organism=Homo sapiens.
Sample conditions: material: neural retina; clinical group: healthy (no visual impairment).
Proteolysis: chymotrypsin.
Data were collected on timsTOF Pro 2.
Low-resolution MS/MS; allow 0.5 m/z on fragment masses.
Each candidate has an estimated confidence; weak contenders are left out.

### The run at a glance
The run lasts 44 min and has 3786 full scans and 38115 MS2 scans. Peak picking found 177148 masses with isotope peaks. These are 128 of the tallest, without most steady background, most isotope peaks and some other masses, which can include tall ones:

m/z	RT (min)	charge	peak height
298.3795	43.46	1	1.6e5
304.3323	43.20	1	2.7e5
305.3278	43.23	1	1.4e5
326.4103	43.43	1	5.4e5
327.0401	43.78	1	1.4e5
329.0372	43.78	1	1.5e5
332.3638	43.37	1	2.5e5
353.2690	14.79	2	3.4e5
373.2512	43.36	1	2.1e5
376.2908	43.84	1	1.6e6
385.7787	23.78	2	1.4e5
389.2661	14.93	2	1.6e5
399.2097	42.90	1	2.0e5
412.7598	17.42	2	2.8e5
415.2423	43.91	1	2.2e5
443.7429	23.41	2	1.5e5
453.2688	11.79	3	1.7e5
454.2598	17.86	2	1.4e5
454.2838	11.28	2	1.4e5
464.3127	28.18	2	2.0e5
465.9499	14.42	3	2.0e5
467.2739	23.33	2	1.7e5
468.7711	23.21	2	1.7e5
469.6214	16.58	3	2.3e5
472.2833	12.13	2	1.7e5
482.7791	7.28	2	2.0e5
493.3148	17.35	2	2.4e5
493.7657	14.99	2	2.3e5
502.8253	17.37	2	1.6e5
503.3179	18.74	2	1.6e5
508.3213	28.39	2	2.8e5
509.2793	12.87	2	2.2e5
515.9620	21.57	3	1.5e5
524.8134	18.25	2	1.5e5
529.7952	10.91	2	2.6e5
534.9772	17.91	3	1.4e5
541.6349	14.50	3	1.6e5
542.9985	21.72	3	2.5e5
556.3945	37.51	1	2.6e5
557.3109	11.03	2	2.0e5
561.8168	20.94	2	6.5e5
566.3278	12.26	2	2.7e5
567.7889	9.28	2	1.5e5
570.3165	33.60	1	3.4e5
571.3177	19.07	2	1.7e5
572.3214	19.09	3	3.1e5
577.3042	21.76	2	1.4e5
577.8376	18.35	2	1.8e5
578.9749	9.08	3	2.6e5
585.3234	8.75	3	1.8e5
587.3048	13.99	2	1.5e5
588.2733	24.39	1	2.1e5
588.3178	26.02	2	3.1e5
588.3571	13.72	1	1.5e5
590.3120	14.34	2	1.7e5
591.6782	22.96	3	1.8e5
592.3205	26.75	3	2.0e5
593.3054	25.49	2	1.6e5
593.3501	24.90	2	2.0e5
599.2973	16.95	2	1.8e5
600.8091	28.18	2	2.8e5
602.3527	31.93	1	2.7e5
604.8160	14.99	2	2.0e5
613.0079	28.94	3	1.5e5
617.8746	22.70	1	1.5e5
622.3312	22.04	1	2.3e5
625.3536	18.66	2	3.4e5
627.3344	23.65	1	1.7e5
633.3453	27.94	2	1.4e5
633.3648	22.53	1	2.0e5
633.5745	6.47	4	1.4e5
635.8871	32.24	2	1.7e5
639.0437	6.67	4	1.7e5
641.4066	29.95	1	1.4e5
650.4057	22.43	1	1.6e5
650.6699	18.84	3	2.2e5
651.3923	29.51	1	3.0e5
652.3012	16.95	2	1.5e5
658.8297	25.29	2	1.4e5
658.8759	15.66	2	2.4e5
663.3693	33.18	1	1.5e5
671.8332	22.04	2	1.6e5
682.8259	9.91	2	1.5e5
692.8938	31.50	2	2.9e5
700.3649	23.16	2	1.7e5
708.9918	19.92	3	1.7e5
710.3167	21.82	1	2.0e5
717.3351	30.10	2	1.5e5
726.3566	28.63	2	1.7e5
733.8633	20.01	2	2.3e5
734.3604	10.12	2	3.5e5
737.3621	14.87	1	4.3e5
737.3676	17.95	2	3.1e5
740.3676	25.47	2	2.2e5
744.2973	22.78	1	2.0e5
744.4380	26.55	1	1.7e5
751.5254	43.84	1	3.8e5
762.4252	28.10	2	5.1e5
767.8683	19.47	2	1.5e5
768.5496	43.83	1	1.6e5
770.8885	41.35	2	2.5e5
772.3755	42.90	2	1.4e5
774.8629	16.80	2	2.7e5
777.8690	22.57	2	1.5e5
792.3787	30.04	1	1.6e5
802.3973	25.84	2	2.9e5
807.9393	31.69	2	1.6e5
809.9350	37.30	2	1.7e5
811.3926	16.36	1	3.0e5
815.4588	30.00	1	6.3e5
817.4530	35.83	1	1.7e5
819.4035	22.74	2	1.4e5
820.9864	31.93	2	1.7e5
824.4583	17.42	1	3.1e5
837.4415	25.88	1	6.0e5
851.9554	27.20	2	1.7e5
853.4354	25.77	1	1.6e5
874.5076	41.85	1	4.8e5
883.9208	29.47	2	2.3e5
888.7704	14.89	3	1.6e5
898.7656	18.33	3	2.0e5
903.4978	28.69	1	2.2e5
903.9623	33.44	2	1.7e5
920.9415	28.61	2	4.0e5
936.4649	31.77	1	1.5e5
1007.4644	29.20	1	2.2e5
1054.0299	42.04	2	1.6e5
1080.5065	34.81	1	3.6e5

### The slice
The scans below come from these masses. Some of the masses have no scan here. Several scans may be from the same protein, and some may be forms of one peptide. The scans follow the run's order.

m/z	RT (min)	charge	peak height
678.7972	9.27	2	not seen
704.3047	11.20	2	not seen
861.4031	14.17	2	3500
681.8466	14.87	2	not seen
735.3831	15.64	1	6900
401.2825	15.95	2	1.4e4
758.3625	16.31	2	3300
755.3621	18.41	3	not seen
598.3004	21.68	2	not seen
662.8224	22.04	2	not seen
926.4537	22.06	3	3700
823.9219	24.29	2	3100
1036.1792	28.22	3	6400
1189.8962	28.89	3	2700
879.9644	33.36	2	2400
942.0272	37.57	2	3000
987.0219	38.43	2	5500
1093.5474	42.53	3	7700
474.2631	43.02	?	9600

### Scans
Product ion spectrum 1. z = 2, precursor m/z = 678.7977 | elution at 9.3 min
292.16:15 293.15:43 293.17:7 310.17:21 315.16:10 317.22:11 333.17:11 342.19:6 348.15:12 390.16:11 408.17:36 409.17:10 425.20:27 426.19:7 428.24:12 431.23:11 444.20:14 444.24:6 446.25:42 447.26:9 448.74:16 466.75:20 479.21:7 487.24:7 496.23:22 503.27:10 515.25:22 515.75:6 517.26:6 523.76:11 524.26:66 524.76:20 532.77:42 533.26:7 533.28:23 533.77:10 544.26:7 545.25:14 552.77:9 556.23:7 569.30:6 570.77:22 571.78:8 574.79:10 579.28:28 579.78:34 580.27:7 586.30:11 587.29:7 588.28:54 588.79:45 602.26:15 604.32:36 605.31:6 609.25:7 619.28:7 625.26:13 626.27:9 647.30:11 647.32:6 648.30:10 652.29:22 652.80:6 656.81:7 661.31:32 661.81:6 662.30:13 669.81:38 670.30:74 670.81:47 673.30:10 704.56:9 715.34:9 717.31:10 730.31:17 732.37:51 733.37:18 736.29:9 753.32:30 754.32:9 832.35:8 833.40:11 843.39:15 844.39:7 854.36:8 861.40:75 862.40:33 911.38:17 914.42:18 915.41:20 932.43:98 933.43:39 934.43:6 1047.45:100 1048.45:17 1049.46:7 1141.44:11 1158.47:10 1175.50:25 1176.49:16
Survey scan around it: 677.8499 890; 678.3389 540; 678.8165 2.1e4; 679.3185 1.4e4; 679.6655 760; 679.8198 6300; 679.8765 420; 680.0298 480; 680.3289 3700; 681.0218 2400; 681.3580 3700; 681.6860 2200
Interpretation: SKTEGTQEADQY (near certain)
Protein: A-kinase anchor protein 12 (AKAP12, Q02952)
Peak labels: 292.16 y2-H2O, 310.17 y2, 317.22 b3, 408.17 y3-NH3, 409.17 y3-NH3 iso1, 425.20 y3, 426.19 y3 iso1, 428.24 b4-H2O, 446.25 b4, 447.26 b4 iso1, 479.21 y4-NH3, 496.23 y4, 503.27 b5, 524.26 b10^2+, 586.30 b6-H2O, 588.28 b11^2+, 604.32 b6, 605.31 b6 iso1, 625.26 y5, 669.81 parent-H2O^2+, 715.34 b7-NH3, 732.37 b7, 733.37 b7 iso1, 736.29 y6-NH3, 753.32 y6, 754.32 y6 iso1, 843.39 b8-H2O, 854.36 y7, 861.40 b8, 862.40 b8 iso1, 911.38 y8, 914.42 b9-H2O, 915.41 b9-NH3, 932.43 b9, 933.43 b9 iso1, 1047.45 b10, 1048.45 b10 iso1, 1141.44 y10, 1158.47 b11-NH3, 1175.50 b11, 1176.49 b11 iso1

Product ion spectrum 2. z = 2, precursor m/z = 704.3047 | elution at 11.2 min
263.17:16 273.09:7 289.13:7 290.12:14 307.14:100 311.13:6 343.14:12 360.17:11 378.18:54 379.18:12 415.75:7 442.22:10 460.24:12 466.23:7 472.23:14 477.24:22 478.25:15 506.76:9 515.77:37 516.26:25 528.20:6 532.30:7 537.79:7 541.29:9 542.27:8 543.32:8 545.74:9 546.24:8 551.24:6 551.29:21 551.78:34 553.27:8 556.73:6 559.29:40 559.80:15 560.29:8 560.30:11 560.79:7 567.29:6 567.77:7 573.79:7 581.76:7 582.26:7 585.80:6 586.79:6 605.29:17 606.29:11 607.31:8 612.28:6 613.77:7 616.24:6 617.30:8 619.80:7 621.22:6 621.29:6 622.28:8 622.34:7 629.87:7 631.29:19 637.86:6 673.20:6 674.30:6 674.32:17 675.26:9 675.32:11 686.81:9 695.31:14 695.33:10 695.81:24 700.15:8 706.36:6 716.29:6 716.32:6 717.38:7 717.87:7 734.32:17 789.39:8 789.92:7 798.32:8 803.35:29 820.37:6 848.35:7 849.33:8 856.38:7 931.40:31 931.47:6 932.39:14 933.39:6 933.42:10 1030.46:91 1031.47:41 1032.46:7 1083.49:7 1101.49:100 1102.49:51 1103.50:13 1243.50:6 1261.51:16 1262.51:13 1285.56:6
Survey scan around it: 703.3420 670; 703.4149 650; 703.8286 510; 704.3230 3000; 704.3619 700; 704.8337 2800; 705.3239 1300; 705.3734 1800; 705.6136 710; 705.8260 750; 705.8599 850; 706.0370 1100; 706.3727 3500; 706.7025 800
Interpretation: KSDEVDEQVAC[Carbamidomethyl]Q (near certain)
Protein: A-kinase anchor protein 12 (AKAP12, Q02952)
Peak labels: 289.13 y2-H2O, 290.12 y2-NH3, 307.14 y2, 360.17 y3-H2O, 378.18 y3, 379.18 y3 iso1, 442.22 b4-H2O, 460.24 b4, 477.24 y4, 515.77 b9^2+, 541.29 b5-H2O, 551.29 b10^2+, 559.29 b5, 605.29 y5, 674.32 b6, 675.26 b6 iso1, 695.31 parent-H2O^2+, 716.29 y6-H2O, 717.38 y6-NH3, 734.32 y6, 803.35 b7, 849.33 y7, 931.40 b8, 1030.46 b9, 1031.47 b9 iso1, 1083.49 b10-H2O, 1101.49 b10, 1102.49 b10 iso1, 1243.50 b11-H2O, 1261.51 b11

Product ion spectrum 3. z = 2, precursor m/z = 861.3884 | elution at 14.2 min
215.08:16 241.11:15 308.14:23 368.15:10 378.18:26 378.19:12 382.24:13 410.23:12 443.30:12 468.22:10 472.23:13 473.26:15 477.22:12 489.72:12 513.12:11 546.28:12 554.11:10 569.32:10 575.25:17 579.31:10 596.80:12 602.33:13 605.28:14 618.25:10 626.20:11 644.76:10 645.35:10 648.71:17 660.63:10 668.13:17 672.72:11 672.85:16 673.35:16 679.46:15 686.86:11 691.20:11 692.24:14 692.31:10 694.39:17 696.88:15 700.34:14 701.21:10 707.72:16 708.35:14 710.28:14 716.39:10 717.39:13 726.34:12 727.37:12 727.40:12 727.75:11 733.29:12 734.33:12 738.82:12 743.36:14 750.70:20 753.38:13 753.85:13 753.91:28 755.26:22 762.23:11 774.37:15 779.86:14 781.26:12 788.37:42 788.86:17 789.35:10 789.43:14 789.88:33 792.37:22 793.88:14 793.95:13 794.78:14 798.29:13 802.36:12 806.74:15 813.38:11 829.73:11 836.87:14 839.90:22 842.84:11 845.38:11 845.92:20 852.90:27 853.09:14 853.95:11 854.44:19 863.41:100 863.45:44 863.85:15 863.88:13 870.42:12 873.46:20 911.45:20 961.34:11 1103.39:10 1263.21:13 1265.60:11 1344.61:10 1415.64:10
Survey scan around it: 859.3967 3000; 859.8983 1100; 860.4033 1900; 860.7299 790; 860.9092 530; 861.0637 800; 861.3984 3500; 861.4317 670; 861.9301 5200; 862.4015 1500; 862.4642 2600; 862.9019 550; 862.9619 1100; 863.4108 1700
Relative to scan 2, this peptide measures about 314.17 Da heavier. The peaks in common include scan 2's y3, y4 and y5. Shifted by that mass: scan 2's b4 to 774.37 (b6 here), b5 to 873.46 (b7 here), b9 to 1344.61 (b11 here), b10 to 1415.64 (b12 here).
Interpretation: KWKSDEVDEQVAC[Carbamidomethyl]Q (very likely)
Protein: A-kinase anchor protein 12 (AKAP12, Q02952)
Peak labels: 378.18 y3, 443.30 b3, 477.22 y4, 605.28 y5, 645.35 b5, 774.37 b6, 788.37 b13^2+ or y13-H2O^2+, 873.46 b7, 1344.61 b11, 1415.64 b12

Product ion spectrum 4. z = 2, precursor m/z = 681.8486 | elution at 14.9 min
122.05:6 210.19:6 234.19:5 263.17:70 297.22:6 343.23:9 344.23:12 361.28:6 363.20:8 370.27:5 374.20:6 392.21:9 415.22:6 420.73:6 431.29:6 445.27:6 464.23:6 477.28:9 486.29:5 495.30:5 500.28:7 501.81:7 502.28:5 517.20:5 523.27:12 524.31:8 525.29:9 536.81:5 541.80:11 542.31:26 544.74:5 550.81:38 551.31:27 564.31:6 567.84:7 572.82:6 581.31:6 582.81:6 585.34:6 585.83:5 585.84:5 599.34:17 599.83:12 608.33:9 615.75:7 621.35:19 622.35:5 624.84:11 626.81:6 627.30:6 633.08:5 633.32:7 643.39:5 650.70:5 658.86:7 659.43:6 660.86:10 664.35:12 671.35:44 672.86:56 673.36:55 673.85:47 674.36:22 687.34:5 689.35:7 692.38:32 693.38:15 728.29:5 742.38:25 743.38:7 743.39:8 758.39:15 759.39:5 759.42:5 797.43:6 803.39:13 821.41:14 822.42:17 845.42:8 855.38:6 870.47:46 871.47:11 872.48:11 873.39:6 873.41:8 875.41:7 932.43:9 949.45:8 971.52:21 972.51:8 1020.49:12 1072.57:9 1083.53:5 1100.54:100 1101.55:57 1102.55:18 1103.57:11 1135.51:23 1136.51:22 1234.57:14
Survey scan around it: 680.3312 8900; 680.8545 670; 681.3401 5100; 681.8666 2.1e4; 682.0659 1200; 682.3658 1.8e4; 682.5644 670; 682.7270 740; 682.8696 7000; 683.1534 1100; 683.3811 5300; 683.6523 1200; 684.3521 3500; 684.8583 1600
Interpretation: KVDAQEAKTEPF (near certain)
Protein: A-kinase anchor protein 12 (AKAP12, Q02952)
Peak labels: 210.19 b2-H2O, 263.17 y2, 343.23 b3, 374.20 y3-H2O, 392.21 y3, 525.29 b5-NH3, 542.31 b5, 550.81 b10^2+, 599.34 b11^2+, 621.35 y5, 622.35 y5 iso1, 643.39 a6, 671.35 b6, 672.86 parent-H2O^2+, 692.38 y6, 693.38 y6 iso1, 742.38 b7, 743.38 b7 iso1, 803.39 y7-H2O, 821.41 y7, 870.47 b8, 871.47 b8 iso1, 932.43 y8-NH3, 949.45 y8, 971.52 b9, 972.51 b9 iso1, 1020.49 y9, 1072.57 a10, 1083.53 b10-NH3, 1100.54 b10, 1101.55 b10 iso1, 1135.51 y10, 1234.57 y11

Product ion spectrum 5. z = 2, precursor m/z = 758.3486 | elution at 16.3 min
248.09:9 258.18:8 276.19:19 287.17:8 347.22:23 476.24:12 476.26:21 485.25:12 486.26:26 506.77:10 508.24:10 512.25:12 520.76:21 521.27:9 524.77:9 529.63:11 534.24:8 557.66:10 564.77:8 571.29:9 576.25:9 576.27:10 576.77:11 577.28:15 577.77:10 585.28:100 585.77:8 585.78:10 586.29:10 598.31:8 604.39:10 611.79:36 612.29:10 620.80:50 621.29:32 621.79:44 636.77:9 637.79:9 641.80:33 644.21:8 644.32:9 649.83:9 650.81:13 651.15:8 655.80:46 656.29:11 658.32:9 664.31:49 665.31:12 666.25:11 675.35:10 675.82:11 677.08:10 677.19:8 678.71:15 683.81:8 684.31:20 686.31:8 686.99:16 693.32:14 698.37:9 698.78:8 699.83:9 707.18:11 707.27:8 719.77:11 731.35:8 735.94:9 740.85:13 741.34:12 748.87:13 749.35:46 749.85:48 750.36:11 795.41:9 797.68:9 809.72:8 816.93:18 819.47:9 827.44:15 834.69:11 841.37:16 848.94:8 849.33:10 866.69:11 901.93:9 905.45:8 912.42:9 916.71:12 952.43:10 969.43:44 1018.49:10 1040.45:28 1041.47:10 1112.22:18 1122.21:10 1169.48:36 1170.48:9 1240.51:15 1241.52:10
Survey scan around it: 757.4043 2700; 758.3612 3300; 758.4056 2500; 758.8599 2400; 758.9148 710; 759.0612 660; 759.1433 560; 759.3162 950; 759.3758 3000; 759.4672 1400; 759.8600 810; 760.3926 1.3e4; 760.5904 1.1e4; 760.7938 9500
Interpretation: EAERPEEQAEASGL (near certain)
Protein: A-kinase anchor protein 12 (AKAP12, Q02952)
Peak labels: 258.18 y3-H2O, 276.19 y3, 347.22 y4, 476.26 y5, 486.26 b4, 585.28 b10^2+, 620.80 b11^2+, 658.32 y7-NH3 or y12^2+, 664.31 b12^2+, 675.35 y7, 683.81 b13-H2O^2+, 684.31 a6, 749.35 parent-H2O^2+, 841.37 b7, 952.43 b8-NH3, 969.43 b8, 1040.45 b9, 1041.47 b9 iso1, 1169.48 b10, 1170.48 b10 iso1, 1240.51 b11, 1241.52 b11 iso1

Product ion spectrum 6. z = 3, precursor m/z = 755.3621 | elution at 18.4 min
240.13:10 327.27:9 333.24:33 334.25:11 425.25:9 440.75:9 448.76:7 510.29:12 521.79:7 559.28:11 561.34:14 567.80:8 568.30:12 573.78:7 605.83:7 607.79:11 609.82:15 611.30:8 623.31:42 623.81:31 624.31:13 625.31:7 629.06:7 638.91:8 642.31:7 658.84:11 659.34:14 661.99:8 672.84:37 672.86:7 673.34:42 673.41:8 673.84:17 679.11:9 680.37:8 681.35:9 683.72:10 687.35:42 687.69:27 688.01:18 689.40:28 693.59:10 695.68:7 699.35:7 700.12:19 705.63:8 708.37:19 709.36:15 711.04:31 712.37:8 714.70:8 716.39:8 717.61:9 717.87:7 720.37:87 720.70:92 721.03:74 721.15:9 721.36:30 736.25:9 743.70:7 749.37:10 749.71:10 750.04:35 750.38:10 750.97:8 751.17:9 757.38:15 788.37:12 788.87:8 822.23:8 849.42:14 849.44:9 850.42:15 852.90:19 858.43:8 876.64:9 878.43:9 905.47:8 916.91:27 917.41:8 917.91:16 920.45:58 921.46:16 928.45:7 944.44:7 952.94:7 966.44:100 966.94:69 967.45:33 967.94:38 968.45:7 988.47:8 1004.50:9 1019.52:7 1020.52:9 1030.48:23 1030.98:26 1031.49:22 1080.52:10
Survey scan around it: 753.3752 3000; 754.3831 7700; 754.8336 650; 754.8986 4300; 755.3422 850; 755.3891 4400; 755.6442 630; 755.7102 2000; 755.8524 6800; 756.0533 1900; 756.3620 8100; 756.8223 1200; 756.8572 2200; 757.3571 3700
Interpretation: KWKSDEVDEQVAC[Carbamidomethyl]QEVKVS (near certain)
Protein: A-kinase anchor protein 12 (AKAP12, Q02952)
Peak labels: 333.24 y3, 425.25 b3-H2O or y7^2+, 510.29 y9^2+, 559.28 b9^2+, 561.34 y5, 623.31 b10^2+, 638.91 y11^2+, 672.84 b11^2+, 687.35 b17^3+ or y12-H2O^2+, 689.40 y6, 708.37 b12^2+, 720.70 b18^3+, 749.71 parent-H2O^3+, 757.38 b6-NH3, 788.37 b13^2+, 849.42 y7, 916.91 b15^2+, 920.45 y8, 921.46 y8 iso1, 966.44 b16^2+, 988.47 b8, 1019.52 y9, 1030.48 b17^2+

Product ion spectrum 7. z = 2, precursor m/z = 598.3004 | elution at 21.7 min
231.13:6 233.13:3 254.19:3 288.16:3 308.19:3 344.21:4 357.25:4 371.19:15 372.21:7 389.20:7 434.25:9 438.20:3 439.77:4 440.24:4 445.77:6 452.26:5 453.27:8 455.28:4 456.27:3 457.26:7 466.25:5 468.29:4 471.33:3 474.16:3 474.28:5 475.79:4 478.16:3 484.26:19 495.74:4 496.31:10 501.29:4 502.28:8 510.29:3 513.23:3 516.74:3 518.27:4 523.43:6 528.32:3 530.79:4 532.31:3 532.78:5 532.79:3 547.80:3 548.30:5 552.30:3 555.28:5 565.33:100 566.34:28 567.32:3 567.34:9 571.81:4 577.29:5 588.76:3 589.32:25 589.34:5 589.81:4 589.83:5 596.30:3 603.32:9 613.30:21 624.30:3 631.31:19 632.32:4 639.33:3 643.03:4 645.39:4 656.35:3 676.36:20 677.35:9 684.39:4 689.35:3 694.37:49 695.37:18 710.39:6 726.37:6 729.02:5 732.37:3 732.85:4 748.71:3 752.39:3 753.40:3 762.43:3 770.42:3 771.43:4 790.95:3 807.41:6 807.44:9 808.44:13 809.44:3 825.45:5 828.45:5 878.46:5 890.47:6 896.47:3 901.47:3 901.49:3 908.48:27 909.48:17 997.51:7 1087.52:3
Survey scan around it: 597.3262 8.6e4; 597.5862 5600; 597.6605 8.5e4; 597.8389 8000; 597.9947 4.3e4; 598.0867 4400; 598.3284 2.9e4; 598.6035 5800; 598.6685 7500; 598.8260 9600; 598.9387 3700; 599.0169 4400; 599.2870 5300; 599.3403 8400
Interpretation: TGETLEPAGAHL (near certain)
Protein: A-kinase anchor protein 12 (AKAP12, Q02952)
Peak labels: 288.16 b3, 371.19 b4-H2O, 389.20 b4, 468.29 y5, 474.28 a5, 484.26 b5-H2O, 502.28 b5, 565.33 y6, 566.34 y6 iso1, 589.32 parent-H2O^2+, 603.32 a6, 613.30 b6-H2O, 631.31 b6, 632.32 b6 iso1, 676.36 y7-H2O, 677.35 y7-H2O iso1, 694.37 y7, 695.37 y7 iso1, 710.39 b7-H2O, 807.44 y8, 890.47 y9-H2O, 908.48 y9

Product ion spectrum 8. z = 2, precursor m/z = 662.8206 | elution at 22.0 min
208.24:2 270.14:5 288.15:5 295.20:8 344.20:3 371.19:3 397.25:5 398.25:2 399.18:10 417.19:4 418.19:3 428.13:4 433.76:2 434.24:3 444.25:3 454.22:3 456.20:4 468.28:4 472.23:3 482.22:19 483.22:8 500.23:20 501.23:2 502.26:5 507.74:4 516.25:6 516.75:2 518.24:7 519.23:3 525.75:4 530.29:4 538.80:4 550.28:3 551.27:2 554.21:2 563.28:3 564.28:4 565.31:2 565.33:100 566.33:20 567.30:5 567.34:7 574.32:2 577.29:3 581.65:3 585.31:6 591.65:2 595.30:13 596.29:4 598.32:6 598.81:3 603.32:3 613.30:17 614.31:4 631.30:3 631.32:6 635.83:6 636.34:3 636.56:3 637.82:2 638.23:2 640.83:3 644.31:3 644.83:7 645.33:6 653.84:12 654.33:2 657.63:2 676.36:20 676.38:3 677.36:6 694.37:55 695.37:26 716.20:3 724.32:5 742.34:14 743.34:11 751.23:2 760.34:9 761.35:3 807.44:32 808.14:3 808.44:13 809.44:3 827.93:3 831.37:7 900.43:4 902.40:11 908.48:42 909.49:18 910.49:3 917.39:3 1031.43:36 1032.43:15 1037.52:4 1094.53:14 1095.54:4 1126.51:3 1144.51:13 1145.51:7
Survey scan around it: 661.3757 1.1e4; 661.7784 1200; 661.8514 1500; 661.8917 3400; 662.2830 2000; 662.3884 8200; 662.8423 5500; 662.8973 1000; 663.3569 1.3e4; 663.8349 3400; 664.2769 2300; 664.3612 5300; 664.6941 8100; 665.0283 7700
Compared with scan 7, this peptide measures about 129.04 Da heavier. The peaks in common include scan 7's y5, y6, y7, y8 and y9. Shifted by that mass: that scan's b3 to 417.19 (b4 here), b4 to 518.24 (b5 here), b5 to 631.32 (b6 here), b6 to 760.34 (b7 here).
Interpretation: ETGETLEPAGAHL (near certain)
Protein: A-kinase anchor protein 12 (AKAP12, Q02952)
Peak labels: 270.14 b3-H2O, 288.15 b3, 397.25 y4, 399.18 b4-H2O, 417.19 b4, 468.28 y5, 500.23 b5-H2O, 518.24 b5, 565.33 y6, 566.33 y6 iso1, 603.32 a6, 613.30 b6-H2O, 614.31 b6-H2O iso1, 631.32 b6, 653.84 parent-H2O^2+, 676.36 y7-H2O, 694.37 y7, 695.37 y7 iso1, 742.34 b7-H2O, 760.34 b7, 761.35 b7 iso1, 807.44 y8, 908.48 y9, 909.49 y9 iso1, 1037.52 y10, 1094.53 y11, 1095.54 y11 iso1

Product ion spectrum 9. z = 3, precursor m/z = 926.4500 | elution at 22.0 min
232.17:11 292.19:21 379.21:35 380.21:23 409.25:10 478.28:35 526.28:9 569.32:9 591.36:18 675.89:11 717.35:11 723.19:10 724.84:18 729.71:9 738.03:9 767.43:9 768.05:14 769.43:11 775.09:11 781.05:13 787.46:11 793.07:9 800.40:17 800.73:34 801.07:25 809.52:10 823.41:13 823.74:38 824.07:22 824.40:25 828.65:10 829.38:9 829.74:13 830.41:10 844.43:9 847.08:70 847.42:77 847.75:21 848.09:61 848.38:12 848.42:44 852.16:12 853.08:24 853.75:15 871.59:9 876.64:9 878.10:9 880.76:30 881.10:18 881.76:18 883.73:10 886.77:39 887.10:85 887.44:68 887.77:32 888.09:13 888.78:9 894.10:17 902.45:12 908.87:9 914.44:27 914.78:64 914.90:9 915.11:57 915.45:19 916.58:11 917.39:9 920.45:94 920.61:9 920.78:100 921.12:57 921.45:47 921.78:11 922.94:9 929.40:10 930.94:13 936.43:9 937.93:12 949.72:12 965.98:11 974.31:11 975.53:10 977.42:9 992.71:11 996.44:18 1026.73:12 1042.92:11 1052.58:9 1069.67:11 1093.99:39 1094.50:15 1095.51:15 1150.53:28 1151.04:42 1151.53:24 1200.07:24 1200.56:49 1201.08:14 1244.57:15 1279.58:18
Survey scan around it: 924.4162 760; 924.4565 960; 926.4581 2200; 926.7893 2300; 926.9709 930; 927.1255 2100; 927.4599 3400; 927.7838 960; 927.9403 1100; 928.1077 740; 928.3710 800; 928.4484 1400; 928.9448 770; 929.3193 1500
Interpretation: AAHPGEDAVPTGPDC[Carbamidomethyl]QAKSTPVIVSATT (very likely)
Protein: A-kinase anchor protein 12 (AKAP12, Q02952)
Peak labels: 292.19 y3, 379.21 y4, 478.28 y5, 591.36 y6, 769.43 y8-H2O, 787.46 y8, 800.73 b24^3+, 830.41 b9-H2O, 887.10 b27^3+, 920.78 parent-H2O^3+, 975.53 y10, 996.44 b20^2+, 1093.99 b22^2+, 1151.04 b23^2+, 1200.07 b24^2+, 1200.56 b13

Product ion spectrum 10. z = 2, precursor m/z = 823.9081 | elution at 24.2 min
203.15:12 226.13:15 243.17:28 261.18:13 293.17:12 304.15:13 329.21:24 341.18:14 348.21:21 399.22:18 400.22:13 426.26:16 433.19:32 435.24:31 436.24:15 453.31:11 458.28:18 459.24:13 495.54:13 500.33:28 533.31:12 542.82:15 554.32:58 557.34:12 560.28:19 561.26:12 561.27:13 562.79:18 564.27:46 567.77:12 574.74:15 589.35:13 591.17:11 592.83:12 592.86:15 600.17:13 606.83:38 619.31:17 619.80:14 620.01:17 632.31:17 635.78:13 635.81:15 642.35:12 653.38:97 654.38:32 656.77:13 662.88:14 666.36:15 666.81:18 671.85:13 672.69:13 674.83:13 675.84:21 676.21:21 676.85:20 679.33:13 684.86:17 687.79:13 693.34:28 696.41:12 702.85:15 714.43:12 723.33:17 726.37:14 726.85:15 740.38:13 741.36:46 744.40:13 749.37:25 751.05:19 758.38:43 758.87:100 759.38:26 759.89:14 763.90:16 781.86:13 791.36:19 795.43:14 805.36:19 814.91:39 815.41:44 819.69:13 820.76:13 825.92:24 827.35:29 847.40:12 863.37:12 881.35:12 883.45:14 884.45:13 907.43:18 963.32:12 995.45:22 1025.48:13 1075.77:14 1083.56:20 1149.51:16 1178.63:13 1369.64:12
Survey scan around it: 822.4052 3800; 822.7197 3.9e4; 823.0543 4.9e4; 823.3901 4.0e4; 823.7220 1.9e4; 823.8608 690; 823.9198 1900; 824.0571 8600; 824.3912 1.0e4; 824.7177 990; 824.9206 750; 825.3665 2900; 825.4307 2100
Interpretation: EKAPQVTESIESSEL (near certain)
Protein: A-kinase anchor protein 12 (AKAP12, Q02952)
Peak labels: 243.17 y2-H2O, 261.18 y2, 329.21 b3, 348.21 y3, 426.26 b4, 435.24 y4, 554.32 b5, 564.27 y5, 606.83 b11^2+, 653.38 b6, 654.38 b6 iso1, 758.38 b14^2+, 814.91 parent-H2O^2+, 883.45 b8, 1083.56 b10, 1369.64 b13-NH3

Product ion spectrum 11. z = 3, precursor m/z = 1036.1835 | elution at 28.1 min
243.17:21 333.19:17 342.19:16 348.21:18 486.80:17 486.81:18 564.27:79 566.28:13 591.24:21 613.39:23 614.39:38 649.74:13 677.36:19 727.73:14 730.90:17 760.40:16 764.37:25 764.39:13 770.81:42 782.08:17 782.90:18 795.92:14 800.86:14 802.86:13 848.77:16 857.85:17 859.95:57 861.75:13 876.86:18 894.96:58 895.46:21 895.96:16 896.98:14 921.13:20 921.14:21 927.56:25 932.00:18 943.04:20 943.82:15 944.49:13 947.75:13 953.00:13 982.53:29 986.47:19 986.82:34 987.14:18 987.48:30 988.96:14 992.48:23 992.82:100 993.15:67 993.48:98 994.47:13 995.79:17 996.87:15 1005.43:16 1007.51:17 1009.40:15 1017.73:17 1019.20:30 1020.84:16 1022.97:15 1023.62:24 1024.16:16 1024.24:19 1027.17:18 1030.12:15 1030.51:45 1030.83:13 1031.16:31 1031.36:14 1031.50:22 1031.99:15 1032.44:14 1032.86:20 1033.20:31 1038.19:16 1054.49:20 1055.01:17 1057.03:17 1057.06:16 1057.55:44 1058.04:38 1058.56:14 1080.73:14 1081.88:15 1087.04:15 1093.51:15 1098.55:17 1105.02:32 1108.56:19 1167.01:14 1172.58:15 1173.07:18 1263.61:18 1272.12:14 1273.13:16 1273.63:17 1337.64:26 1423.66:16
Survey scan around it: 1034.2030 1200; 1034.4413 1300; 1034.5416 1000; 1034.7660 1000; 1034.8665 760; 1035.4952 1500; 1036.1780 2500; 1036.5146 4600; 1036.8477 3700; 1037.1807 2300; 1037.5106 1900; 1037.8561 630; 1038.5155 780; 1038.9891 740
Interpretation: TQGKVVGQTTPESFEKAPQVTESIESSEL (near certain)
Protein: A-kinase anchor protein 12 (AKAP12, Q02952)
Peak labels: 243.17 y2-H2O, 348.21 y3, 564.27 y5, 613.39 b6, 677.36 y6, 730.90 b14^2+, 764.37 y7, 894.96 b17^2+, 982.53 b10-H2O, 992.82 b28^3+, 1005.43 y18^2+, 1007.51 b19^2+, 1030.51 parent-H2O^3+, 1057.55 b20^2+, 1093.51 y10, 1105.02 y20^2+, 1272.12 b24^2+, 1423.66 b27^2+

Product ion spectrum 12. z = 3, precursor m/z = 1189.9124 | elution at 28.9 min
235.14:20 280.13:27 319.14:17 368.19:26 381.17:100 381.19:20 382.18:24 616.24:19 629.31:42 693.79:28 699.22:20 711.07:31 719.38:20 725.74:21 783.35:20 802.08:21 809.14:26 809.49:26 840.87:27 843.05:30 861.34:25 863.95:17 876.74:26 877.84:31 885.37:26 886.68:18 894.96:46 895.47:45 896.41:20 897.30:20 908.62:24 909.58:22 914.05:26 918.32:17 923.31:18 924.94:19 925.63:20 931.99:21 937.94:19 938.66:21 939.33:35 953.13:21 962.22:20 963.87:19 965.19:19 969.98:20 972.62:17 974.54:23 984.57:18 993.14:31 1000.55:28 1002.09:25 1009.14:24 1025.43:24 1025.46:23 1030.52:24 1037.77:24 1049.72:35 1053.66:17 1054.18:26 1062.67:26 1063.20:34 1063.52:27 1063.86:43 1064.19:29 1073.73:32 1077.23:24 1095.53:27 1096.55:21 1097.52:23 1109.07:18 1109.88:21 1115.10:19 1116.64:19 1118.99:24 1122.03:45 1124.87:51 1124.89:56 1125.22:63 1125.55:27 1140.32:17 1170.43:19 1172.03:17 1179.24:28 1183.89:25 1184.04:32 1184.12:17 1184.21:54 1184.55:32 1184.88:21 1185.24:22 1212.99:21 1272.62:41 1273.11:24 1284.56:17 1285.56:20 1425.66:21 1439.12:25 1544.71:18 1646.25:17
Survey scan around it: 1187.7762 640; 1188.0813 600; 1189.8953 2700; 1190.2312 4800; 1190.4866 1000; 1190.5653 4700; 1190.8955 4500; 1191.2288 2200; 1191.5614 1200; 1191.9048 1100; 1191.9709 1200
Against scan 11, the neutral mass is about 461.19 Da heavier. Recurring here: scan 11's b17^2+. Moved by the same mass: that scan's y3 to 809.49 (y7 here), y5 to 1025.43 (y9 here).
Interpretation: TQGKVVGQTTPESFEKAPQVTESIESSELVTTC[Carbamidomethyl] (very likely)
Protein: A-kinase anchor protein 12 (AKAP12, Q02952)
Peak labels: 280.13 y2, 381.17 y3, 629.31 b18^3+, 809.49 y7, 894.96 b17^2+, 1000.55 b10, 1025.43 y9, 1063.20 b30^3+, 1097.52 b11, 1172.03 b22^2+ or y21^2+, 1184.21 parent-H2O^3+, 1272.62 b24^2+, 1284.56 y23^2+, 1544.71 b29^2+

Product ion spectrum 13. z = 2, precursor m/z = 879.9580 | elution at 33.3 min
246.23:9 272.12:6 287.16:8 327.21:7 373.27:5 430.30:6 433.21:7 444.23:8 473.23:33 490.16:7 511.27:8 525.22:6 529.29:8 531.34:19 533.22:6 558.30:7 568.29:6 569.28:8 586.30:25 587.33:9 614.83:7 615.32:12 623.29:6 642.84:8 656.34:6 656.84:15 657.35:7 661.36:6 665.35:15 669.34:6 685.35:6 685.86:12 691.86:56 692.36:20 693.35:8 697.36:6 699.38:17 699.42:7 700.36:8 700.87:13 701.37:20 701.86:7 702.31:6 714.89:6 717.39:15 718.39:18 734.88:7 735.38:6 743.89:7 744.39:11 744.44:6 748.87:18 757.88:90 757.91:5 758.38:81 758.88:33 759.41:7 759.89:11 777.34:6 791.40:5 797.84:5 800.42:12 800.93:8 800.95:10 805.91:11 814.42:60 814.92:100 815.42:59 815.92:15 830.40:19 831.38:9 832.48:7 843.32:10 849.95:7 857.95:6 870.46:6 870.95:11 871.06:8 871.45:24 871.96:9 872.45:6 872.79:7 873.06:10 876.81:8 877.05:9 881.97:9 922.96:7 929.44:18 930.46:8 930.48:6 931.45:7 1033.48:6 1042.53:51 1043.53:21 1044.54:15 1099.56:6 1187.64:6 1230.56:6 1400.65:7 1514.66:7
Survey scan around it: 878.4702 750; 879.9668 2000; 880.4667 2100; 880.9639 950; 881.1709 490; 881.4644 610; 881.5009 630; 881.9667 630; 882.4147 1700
Interpretation: TAAAEEEKVLGETANIL (near certain)
Protein: A-kinase anchor protein 12 (AKAP12, Q02952)
Peak labels: 287.16 a4, 430.30 y4, 444.23 b5, 529.29 y10^2+, 531.34 y5, 665.35 b13^2+, 691.86 b14-H2O^2+, 699.38 y7-H2O, 700.87 b14^2+, 702.31 b7, 717.39 y7, 757.88 b15^2+, 758.38 y14^2+, 814.42 b16^2+, 830.40 b8 or y8, 870.95 parent-H2O^2+, 929.44 b9 or y9, 1042.53 b10, 1043.53 b10 iso1, 1099.56 b11, 1400.65 b14, 1514.66 b15

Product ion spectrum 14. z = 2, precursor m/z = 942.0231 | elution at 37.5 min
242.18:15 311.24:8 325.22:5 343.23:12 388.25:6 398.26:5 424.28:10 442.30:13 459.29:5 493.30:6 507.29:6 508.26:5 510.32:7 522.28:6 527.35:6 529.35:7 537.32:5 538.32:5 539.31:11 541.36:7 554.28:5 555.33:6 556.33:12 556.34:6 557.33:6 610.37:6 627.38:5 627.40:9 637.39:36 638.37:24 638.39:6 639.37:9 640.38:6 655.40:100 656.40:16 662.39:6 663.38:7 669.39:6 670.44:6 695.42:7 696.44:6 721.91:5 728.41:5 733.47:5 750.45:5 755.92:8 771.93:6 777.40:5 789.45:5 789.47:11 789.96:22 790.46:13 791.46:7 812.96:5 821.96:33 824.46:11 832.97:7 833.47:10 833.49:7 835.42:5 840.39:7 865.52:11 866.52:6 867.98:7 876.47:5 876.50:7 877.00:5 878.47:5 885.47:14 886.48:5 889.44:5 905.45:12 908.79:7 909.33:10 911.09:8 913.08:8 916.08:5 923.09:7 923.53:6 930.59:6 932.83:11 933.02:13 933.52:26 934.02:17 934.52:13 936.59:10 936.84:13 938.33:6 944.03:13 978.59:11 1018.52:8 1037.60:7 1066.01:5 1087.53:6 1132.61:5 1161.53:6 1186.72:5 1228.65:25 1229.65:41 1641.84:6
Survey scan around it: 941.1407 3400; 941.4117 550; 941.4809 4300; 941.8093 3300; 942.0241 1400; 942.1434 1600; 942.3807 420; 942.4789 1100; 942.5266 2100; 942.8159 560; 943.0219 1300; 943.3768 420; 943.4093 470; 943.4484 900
Interpretation: LQTVNVPIIDGAKEVSSL (near certain)
Protein: A-kinase anchor protein 12 (AKAP12, Q02952)
Peak labels: 242.18 b2, 325.22 b3-H2O, 343.23 b3, 388.25 y4-NH3, 424.28 b4-H2O, 442.30 b4, 538.32 b5-H2O, 539.31 b5-NH3, 556.33 b5, 627.40 a6, 637.39 b6-H2O, 655.40 b6, 656.40 b6 iso1, 662.39 y6, 733.47 y7, 789.47 b15^2+, 790.46 y8, 791.46 y8 iso1, 865.52 b8, 866.52 b8 iso1, 885.47 y17^2+, 905.45 y9, 933.02 parent-H2O^2+, 978.59 b9, 1018.52 y10, 1132.61 b11-H2O, 1228.65 y12, 1641.84 y16

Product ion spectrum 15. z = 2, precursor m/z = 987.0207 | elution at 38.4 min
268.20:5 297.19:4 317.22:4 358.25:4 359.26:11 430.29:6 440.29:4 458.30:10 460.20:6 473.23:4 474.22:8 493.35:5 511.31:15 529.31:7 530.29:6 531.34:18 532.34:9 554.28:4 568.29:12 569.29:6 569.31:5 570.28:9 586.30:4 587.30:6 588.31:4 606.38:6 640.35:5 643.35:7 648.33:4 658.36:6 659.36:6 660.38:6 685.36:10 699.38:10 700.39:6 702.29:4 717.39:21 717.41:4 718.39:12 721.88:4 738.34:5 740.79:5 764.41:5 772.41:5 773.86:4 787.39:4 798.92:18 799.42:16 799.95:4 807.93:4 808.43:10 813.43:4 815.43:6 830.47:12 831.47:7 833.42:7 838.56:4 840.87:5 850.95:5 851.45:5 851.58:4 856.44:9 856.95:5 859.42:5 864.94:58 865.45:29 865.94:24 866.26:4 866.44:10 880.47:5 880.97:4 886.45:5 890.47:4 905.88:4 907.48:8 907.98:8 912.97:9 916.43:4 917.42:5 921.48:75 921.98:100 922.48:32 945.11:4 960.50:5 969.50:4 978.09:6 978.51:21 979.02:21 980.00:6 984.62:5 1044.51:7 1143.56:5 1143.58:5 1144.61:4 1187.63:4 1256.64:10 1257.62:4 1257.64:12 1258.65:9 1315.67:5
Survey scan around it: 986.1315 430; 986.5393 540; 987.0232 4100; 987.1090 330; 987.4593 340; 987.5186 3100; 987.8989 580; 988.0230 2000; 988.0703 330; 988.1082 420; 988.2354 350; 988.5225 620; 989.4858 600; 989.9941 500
Compared with scan 13, this peptide measures about 214.13 Da heavier. Shared peaks include scan 13's y5 and y7. Shifted by that mass, divided by the ion's charge: scan 13's b5 to 658.36 (b7 here), b7 to 916.43 (b9 here), b10 to 1256.64 (b12 here), b15^2+ to 864.94 (b17^2+ here), b16^2+ to 921.48 (b18^2+ here).
Interpretation: TLTAAAEEEKVLGETANIL (near certain)
Protein: A-kinase anchor protein 12 (AKAP12, Q02952)
Peak labels: 359.26 y3, 440.29 b5-H2O, 458.30 b5, 511.31 b6-H2O, 529.31 b6, 531.34 y5, 640.35 b7-H2O, 643.35 y6-NH3, 658.36 b7, 660.38 y6, 699.38 y7-H2O, 717.39 y7, 787.39 b8, 813.43 y8-NH3, 830.47 y8, 831.47 y8 iso1, 864.94 b17^2+, 916.43 b9, 921.48 b18^2+, 1044.51 b10, 1143.58 b11, 1144.61 b11 iso1, 1256.64 b12, 1257.62 b12 iso1, 1315.67 y12

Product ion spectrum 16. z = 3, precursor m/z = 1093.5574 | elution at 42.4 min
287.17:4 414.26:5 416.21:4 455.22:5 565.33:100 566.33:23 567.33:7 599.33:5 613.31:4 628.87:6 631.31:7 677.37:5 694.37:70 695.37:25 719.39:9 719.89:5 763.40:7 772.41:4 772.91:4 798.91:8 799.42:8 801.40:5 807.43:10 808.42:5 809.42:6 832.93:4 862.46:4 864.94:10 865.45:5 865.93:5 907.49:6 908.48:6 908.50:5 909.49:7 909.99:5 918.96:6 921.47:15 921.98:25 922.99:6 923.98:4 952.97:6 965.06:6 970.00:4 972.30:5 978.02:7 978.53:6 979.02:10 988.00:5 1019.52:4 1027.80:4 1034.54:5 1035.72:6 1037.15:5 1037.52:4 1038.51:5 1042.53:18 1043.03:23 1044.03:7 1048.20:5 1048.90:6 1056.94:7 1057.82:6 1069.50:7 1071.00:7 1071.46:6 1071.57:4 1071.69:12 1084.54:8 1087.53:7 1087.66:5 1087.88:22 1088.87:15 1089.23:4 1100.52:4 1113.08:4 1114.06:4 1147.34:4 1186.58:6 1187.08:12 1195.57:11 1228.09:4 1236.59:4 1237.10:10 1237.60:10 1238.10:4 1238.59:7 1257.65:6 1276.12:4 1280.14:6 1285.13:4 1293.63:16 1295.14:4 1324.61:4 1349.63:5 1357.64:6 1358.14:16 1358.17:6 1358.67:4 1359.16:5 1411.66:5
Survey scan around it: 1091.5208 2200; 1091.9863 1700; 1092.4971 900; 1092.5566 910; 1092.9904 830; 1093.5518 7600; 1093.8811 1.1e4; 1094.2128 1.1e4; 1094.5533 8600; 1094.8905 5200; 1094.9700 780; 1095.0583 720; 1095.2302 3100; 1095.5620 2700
Against scan 8, this peptide measures about 1954.02 Da heavier. Recurring here: that scan's y6, y7, y8 and y10.
Interpretation: TLTAAAEEEKVLGETANILETGETLEPAGAHL (very likely)
Protein: A-kinase anchor protein 12 (AKAP12, Q02952)
Peak labels: 565.33 y6, 566.33 y6 iso1, 694.37 y7, 695.37 y7 iso1, 719.39 y14^2+, 798.91 b16-H2O^2+, 807.43 y8, 808.42 y8 iso1, 832.93 y16^2+, 864.94 b17^2+, 918.96 y18^2+, 921.47 b18^2+, 978.02 b19^2+, 1019.52 y10-H2O, 1037.52 y10, 1043.03 b20^2+, 1087.88 parent-H2O^3+, 1195.57 y12, 1237.10 b24^2+, 1237.60 y24-H2O^2+, 1293.63 b25^2+, 1324.61 y13, 1358.14 b26^2+

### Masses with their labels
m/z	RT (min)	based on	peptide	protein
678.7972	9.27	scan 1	SKTEGTQEADQY	AKAP12
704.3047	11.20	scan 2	KSDEVDEQVAC[Carbamidomethyl]Q	AKAP12
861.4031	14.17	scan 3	KWKSDEVDEQVAC[Carbamidomethyl]Q	AKAP12
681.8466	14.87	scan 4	KVDAQEAKTEPF	AKAP12
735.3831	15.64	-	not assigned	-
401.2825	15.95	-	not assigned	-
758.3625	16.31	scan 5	EAERPEEQAEASGL	AKAP12
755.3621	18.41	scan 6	KWKSDEVDEQVAC[Carbamidomethyl]QEVKVS	AKAP12
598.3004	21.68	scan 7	TGETLEPAGAHL	AKAP12
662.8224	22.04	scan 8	ETGETLEPAGAHL	AKAP12
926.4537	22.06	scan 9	AAHPGEDAVPTGPDC[Carbamidomethyl]QAKSTPVIVSATT	AKAP12
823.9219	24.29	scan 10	EKAPQVTESIESSEL	AKAP12
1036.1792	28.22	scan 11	TQGKVVGQTTPESFEKAPQVTESIESSEL	AKAP12
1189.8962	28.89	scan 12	TQGKVVGQTTPESFEKAPQVTESIESSELVTTC[Carbamidomethyl]	AKAP12
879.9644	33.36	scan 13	TAAAEEEKVLGETANIL	AKAP12
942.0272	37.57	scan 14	LQTVNVPIIDGAKEVSSL	AKAP12
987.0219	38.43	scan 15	TLTAAAEEEKVLGETANIL	AKAP12
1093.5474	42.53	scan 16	TLTAAAEEEKVLGETANILETGETLEPAGAHL	AKAP12
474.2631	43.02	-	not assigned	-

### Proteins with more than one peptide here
- Scans 1, 2, 3, 4, 5, 6, 7, 8, 9, 10, 11, 12, 13, 14, 15 and 16: 16 peptides of A-kinase anchor protein 12 (AKAP12, Q02952). These scans cover residues 1073-1086, 1095-1139, 1259-1270, 1375-1392, 1420-1451, 1465-1492 and 1509-1527 of its 1782 residues.